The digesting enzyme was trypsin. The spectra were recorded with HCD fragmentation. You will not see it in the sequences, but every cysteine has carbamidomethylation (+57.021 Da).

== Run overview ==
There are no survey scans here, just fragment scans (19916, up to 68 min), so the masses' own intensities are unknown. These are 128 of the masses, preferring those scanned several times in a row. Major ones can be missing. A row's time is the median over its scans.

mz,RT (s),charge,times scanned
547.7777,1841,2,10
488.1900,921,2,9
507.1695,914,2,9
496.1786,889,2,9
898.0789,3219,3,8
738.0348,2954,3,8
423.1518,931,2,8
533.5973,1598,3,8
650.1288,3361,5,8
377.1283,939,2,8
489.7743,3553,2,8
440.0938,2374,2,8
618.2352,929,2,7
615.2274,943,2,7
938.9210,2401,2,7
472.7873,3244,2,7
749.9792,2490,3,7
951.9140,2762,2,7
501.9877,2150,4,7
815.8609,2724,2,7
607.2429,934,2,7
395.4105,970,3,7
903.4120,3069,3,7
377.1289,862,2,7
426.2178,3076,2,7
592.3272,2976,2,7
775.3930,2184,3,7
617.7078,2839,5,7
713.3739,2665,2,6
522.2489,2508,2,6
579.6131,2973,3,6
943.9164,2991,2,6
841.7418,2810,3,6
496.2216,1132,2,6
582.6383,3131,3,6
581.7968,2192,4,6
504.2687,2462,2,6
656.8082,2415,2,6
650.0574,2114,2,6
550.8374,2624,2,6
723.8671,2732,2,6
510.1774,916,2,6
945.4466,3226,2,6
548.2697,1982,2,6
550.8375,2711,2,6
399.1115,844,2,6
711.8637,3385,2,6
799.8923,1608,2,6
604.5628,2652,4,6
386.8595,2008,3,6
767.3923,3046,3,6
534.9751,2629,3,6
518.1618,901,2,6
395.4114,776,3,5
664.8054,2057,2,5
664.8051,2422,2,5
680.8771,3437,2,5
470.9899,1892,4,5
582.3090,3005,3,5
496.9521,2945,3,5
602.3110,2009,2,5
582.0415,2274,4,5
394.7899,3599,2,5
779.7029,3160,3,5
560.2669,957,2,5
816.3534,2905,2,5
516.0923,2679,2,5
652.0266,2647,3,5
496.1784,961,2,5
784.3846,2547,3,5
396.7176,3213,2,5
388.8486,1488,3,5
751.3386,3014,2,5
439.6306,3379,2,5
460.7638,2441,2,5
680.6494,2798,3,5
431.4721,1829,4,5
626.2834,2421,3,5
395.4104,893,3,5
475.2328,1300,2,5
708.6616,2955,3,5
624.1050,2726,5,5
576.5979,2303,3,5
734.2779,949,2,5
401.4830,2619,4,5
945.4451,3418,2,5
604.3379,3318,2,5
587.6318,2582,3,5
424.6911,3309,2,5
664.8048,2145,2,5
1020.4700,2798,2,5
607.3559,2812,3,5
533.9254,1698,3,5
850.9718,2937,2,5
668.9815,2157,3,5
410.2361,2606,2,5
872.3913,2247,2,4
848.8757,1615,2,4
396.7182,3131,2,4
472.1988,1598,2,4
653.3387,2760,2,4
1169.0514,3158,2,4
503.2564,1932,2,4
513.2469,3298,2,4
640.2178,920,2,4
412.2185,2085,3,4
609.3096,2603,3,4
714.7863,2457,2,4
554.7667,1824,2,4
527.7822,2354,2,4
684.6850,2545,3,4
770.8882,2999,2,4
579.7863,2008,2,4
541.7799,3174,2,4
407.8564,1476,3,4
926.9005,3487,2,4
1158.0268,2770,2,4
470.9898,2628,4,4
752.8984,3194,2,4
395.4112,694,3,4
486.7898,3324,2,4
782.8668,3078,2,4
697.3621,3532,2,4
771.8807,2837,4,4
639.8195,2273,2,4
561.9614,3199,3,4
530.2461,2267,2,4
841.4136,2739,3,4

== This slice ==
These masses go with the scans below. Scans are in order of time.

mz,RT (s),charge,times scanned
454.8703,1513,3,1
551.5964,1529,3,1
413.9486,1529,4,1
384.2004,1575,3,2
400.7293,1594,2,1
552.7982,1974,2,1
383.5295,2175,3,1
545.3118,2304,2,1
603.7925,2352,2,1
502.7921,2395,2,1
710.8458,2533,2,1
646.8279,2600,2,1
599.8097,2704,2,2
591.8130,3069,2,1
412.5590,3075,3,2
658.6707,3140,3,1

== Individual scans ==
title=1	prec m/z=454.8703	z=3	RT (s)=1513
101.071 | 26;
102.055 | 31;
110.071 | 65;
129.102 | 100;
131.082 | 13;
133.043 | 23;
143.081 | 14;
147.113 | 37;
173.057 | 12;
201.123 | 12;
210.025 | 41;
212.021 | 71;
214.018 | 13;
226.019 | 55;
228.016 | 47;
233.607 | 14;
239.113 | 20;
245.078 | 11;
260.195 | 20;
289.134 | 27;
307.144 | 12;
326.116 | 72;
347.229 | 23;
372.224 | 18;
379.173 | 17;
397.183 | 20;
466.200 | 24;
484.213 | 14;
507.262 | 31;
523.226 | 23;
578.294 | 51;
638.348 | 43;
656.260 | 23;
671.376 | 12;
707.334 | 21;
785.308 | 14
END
Peptide call: HTSASGDEACSLK
Probability: 99%
Assigned peaks: y1 at 147.113 | y2 at 260.195 | y3 at 347.229 | y4 at 507.262 | y5 at 578.294 | y6 at 707.334 | b2 at 239.113 | b4 at 397.183 | b5 at 484.213 | b7 at 656.260 | b8 at 785.308 | y1-H2O at 129.102 | b4-H2O at 379.173 | b5-H2O at 466.200 | b5-H2O++ at 233.607 | b6-H2O at 523.226 | Imm-E at 102.055 | Imm-H at 110.071 | Imm-C(cam) at 133.043

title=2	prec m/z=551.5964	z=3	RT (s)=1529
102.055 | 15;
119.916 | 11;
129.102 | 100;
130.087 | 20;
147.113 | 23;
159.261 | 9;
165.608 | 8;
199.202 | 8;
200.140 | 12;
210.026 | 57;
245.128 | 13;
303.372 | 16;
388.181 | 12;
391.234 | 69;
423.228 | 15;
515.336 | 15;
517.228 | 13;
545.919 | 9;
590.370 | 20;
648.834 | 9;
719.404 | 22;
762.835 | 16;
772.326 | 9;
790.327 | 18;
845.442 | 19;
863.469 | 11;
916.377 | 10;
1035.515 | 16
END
Peptide call: KGSDETGDGSEAKPFK
Probability: 99%
Assigned peaks: y1 at 147.113 | y3 at 391.234 | y5 at 590.370 | y6 at 719.404 | y8 at 863.469 | y10 at 1035.515 | y15++ at 762.835 | b4 at 388.181 | b5 at 517.228 | b8 at 790.327 | y1-H2O at 129.102 | y1-NH3 at 130.087 | y8-H2O at 845.442 | y8-H2O++ at 423.228 | b8-H2O at 772.326 | b10-H2O at 916.377 | prec-NH3+++ at 545.919 | int(AK) at 200.140 | int(PF) at 245.128 | Imm-E at 102.055

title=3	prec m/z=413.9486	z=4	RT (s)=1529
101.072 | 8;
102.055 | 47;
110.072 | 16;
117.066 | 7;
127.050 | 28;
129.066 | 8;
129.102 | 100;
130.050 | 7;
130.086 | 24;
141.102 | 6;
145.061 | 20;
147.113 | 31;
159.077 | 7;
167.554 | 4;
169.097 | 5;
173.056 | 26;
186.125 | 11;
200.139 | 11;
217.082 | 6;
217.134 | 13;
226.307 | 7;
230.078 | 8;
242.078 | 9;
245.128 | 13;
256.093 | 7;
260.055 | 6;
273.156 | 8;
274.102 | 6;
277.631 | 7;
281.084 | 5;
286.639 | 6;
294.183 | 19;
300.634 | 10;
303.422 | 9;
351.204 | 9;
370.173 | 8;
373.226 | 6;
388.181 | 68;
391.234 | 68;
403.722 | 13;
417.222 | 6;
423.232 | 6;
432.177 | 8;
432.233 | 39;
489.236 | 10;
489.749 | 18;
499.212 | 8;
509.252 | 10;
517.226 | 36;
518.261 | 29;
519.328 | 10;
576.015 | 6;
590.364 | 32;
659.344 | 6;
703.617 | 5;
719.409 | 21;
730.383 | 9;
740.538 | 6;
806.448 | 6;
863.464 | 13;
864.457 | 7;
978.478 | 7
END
The same neutral mass as scan 2, at another charge and at about the same time. The peaks in common include scan 2's b4, b5, y1, y3, y5, y6 and y8.
Peptide call: KGSDETGDGSEAKPFK
Probability: 99%
Assigned peaks: y1 at 147.113 | y2 at 294.183 | y3 at 391.234 | y4 at 519.328 | y5 at 590.364 | y6 at 719.409 | y7 at 806.448 | y7++ at 403.722 | y8 at 863.464 | y8++ at 432.233 | y9 at 978.478 | y9++ at 489.749 | y10++ at 518.261 | b2 at 186.125 | b3 at 273.156 | b4 at 388.181 | b5 at 517.226 | y1-H2O at 129.102 | y1-NH3 at 130.086 | y3-H2O at 373.226 | y6-H2O++ at 351.204 | y8-H2O++ at 423.232 | y10-H2O++ at 509.252 | b2-NH3 at 169.097 | b4-H2O at 370.173 | b5-H2O at 499.212 | b6-H2O++ at 300.634 | int(GS-CO) at 117.066 | int(GS-H2O) at 127.050 | int(GS) at 145.061 | int(TG) at 159.077 | int(GD) at 173.056 | int(AK) at 200.139 | int(SE) at 217.082 | int(PF-CO) at 217.134 | int(GDG) at 230.078 | int(PF) at 245.128 | int(TGD-H2O) at 256.093 | int(TGD) at 274.102 | Imm-E at 102.055

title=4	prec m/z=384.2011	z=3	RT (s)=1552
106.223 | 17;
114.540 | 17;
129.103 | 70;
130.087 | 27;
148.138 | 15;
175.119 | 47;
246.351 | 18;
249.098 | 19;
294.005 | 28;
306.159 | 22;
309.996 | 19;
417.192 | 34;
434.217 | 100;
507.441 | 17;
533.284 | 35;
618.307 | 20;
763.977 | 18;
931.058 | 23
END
Peptide call: KTETSAVQMR
Probability: 90%
Assigned peaks: y1 at 175.119 | y2 at 306.159 | y3 at 434.217 | y4 at 533.284 | b6 at 618.307 | y3-NH3 at 417.192

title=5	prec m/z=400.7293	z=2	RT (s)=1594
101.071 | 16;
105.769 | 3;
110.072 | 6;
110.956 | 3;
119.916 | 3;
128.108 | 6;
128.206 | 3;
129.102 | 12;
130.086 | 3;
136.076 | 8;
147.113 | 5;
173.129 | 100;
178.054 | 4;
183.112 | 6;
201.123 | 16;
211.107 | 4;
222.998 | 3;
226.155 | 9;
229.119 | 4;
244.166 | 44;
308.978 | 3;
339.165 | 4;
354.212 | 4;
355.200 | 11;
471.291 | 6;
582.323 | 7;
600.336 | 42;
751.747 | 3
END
Peptide call: TVEVQPK
Probability: 90%
Assigned peaks: y1 at 147.113 | y2 at 244.166 | y4 at 471.291 | y5 at 600.336 | b2 at 201.123 | y1-H2O at 129.102 | y1-NH3 at 130.086 | y2-H2O at 226.155 | y3-H2O at 354.212 | y3-NH3 at 355.200 | y5-H2O at 582.323 | b2-H2O at 183.112 | a2 at 173.129 | int(VE-H2O) at 211.107 | int(VE) at 229.119 | Imm-Q at 101.071

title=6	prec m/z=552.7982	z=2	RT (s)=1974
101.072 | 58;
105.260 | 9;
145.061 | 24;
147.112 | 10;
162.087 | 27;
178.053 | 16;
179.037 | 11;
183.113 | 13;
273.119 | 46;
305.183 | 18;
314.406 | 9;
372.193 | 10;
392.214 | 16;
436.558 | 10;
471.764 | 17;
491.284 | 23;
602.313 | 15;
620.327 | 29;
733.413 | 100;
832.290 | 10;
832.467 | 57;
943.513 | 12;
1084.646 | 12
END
Peptide call: SGQVLEVSGTK
Probability: 99%
Assigned peaks: y1 at 147.112 | y3 at 305.183 | y4 at 392.214 | y5 at 491.284 | y6 at 620.327 | y7 at 733.413 | y8 at 832.467 | b2 at 145.061 | b3 at 273.119 | b4 at 372.193 | y6-H2O at 602.313 | y9-NH3 at 943.513 | y9-H2O++ at 471.764 | Imm-Q at 101.072

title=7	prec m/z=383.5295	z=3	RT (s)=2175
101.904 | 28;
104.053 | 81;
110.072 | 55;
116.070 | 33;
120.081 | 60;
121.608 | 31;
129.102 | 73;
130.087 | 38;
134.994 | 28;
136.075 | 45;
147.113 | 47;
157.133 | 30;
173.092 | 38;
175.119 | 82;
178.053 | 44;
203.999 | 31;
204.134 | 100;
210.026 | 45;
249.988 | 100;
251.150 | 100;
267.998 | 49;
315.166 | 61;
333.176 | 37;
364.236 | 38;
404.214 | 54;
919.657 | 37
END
Peptide call: LHLYSMAEGK
Probability: 95%
Assigned peaks: y1 at 147.113 | y2 at 204.134 | y3 at 333.176 | y4 at 404.214 | b2 at 251.150 | b3 at 364.236 | y1-H2O at 129.102 | y1-NH3 at 130.087 | y3-H2O at 315.166 | Imm-M at 104.053 | Imm-H at 110.072 | Imm-Y at 136.075

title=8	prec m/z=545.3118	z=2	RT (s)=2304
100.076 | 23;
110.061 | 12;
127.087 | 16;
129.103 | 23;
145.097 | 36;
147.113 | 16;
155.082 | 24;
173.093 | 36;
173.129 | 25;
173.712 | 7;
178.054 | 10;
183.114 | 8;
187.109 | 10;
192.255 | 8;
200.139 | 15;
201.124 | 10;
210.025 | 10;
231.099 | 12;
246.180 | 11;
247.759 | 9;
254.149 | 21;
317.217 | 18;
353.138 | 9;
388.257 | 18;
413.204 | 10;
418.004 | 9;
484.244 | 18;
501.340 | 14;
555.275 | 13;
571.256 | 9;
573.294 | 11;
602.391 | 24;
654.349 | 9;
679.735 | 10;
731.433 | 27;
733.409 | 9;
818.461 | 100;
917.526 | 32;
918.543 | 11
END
Peptide call: ATVSETIAAVK
Probability: 99%
Assigned peaks: y1 at 147.113 | y2 at 246.180 | y3 at 317.217 | y4 at 388.257 | y5 at 501.340 | y6 at 602.391 | y7 at 731.433 | y8 at 818.461 | y9 at 917.526 | b2 at 173.093 | y1-H2O at 129.103 | b2-H2O at 155.082 | b3-H2O at 254.149 | a2 at 145.097 | int(TV-CO) at 173.129 | int(TV-H2O) at 183.114 | int(VS) at 187.109 | int(TV) at 201.124 | int(ET) at 231.099

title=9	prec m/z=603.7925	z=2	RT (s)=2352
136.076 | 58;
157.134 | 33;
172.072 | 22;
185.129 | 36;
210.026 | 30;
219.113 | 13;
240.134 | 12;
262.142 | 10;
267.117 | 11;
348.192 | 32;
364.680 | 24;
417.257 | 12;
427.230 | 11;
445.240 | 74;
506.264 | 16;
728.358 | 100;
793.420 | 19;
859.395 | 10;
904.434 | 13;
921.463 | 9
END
Peptide call: AIYMPGEPGSGK
Probability: 90%
Assigned peaks: y5 at 445.240 | y8 at 728.358 | y8++ at 364.680 | b2 at 185.129 | b3 at 348.192 | b8 at 859.395 | y5-H2O at 427.230 | a2 at 157.134 | Imm-Y at 136.076

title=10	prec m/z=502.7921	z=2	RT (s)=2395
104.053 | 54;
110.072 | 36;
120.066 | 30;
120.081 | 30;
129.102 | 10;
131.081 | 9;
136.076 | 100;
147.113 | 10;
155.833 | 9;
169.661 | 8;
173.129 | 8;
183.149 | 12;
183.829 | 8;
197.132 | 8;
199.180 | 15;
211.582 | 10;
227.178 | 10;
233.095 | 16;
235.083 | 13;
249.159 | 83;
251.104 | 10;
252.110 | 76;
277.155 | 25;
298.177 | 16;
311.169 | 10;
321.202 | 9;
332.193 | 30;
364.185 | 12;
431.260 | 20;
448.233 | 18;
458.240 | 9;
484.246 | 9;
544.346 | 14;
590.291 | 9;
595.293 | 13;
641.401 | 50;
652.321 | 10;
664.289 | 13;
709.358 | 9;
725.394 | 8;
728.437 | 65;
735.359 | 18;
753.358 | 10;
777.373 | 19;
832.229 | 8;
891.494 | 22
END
Peptide call: LYSPLVGQK
Probability: 99%
Assigned peaks: y1 at 147.113 | y3 at 332.193 | y4 at 431.260 | y5 at 544.346 | y6 at 641.401 | y6++ at 321.202 | y7 at 728.437 | y8 at 891.494 | b2 at 277.155 | b3 at 364.185 | y1-H2O at 129.102 | a2 at 249.159 | int(YS) at 251.104 | int(SPL) at 298.177 | Imm-Y at 136.076

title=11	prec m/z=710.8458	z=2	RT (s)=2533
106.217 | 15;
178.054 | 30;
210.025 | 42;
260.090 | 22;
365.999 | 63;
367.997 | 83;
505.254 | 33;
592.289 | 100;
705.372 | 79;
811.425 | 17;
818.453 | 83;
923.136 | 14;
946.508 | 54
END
Peptide call: SDGSQQLLSGCLR
Probability: 99%
Assigned peaks: y4 at 505.254 | y5 at 592.289 | y6 at 705.372 | y7 at 818.453 | y8 at 946.508 | b3 at 260.090

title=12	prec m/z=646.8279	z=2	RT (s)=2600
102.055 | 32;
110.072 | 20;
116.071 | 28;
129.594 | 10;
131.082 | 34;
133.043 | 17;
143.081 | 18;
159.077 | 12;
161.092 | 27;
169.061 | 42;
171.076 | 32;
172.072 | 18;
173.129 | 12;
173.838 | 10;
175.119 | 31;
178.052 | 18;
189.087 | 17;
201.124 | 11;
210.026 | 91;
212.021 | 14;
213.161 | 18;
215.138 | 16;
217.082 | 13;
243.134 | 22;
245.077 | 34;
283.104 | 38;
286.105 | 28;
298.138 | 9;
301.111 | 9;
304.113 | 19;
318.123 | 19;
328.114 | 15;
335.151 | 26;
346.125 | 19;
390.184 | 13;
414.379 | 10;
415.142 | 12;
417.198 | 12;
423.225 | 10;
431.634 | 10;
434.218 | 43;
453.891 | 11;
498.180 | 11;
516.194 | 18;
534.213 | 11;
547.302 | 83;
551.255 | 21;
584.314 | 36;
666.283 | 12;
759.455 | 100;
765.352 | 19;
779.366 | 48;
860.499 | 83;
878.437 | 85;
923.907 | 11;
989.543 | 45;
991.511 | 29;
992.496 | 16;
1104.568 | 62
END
Peptide call: STDETIVLVCR
Probability: 99%
Assigned peaks: y1 at 175.119 | y2 at 335.151 | y3 at 434.218 | y4 at 547.302 | y6 at 759.455 | y7 at 860.499 | y8 at 989.543 | y9 at 1104.568 | b2 at 189.087 | b3 at 304.113 | y2-NH3 at 318.123 | b2-H2O at 171.076 | b3-H2O at 286.105 | b4-H2O at 415.142 | b5-H2O at 516.194 | a2 at 161.092 | int(IV) at 213.161 | int(TI) at 215.138 | int(TD) at 217.082 | int(DE) at 245.077 | int(TDE-H2O) at 328.114 | int(TDE) at 346.125 | Imm-E at 102.055 | Imm-C(cam) at 133.043

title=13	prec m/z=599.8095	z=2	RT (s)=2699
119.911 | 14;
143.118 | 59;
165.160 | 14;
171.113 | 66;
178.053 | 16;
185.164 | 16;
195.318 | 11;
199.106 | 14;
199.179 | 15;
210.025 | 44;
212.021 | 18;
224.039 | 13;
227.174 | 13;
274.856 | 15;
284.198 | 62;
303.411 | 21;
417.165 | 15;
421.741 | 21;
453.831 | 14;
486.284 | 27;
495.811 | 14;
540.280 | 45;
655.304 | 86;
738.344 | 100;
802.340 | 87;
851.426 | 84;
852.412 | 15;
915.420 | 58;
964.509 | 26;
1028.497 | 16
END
Peptide call: GLLLM[Oxidation]DTTYR
Probability: 99%
Assigned peaks: y4 at 540.280 | y5 at 655.304 | y6 at 802.340 | y7 at 915.420 | y8 at 1028.497 | b2 at 171.113 | b3 at 284.198 | y6-CH4SO at 738.344 | y7-CH4SO at 851.426 | y8-CH4SO at 964.509 | a2 at 143.118 | int(LL-CO) at 199.179 | int(LL) at 227.174

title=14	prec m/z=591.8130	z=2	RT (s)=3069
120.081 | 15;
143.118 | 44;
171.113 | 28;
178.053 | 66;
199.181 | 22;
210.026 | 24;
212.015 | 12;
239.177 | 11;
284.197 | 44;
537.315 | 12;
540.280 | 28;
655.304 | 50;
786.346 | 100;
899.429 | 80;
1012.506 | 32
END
Against scan 13, this peptide measures about 15.99 Da lighter. Recurring here: that scan's b2, b3, y4 and y5. Shifted by that mass: that scan's y6 to 786.346, y7 to 899.429, y8 to 1012.506.
Peptide call: GLLLMDTTYR
Probability: 99%
Assigned peaks: y4 at 540.280 | y5 at 655.304 | y6 at 786.346 | y7 at 899.429 | y8 at 1012.506 | b2 at 171.113 | b3 at 284.197 | a2 at 143.118

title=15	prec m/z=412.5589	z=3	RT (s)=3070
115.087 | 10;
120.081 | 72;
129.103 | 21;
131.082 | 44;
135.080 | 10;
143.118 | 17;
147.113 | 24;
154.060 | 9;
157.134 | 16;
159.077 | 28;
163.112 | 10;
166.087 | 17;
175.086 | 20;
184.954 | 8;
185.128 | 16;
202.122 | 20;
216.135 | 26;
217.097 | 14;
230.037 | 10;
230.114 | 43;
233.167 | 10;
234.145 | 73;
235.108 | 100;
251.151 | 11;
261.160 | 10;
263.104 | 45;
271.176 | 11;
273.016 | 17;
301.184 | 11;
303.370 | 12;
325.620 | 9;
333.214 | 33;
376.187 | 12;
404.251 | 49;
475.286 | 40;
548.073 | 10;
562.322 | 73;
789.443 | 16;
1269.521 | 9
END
Peptide call: DFLAGGISAAVSK
Probability: 99%
Assigned peaks: y1 at 147.113 | y2 at 234.145 | y3 at 333.214 | y4 at 404.251 | y5 at 475.286 | y6 at 562.322 | y9 at 789.443 | b2 at 263.104 | b3 at 376.187 | y1-H2O at 129.103 | y2-H2O at 216.135 | a2 at 235.108 | int(SA-CO) at 131.082 | int(LA-CO) at 157.134 | int(SA) at 159.077 | int(LA) at 185.128 | int(SAA) at 230.114 | int(FL-CO) at 233.167 | int(FL) at 261.160 | Imm-F at 120.081

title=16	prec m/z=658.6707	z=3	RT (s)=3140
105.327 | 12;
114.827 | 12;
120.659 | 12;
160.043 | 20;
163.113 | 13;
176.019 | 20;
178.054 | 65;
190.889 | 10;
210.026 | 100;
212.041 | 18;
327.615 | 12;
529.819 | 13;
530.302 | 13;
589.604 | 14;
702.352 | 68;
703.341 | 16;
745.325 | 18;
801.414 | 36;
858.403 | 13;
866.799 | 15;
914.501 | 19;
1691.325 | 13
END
Peptide call: M[Oxidation]ESVAPNLTTLVGDQVGAR
Probability: 90%
Assigned peaks: y5 at 530.302 | y7 at 702.352 | y8 at 801.414 | y9 at 914.501 | b7 at 745.325 | b8 at 858.403

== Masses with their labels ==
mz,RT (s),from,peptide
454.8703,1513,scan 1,HTSASGDEACSLK
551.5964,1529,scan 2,KGSDETGDGSEAKPFK
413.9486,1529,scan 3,KGSDETGDGSEAKPFK
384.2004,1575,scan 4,KTETSAVQMR
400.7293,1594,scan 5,TVEVQPK
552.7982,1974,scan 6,SGQVLEVSGTK
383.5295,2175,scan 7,LHLYSMAEGK
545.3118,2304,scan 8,ATVSETIAAVK
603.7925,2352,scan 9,AIYMPGEPGSGK
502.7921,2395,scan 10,LYSPLVGQK
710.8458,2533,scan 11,SDGSQQLLSGCLR
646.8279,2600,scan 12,STDETIVLVCR
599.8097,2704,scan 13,GLLLM[Oxidation]DTTYR
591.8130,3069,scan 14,GLLLMDTTYR
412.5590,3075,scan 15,DFLAGGISAAVSK
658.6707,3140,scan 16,M[Oxidation]ESVAPNLTTLVGDQVGAR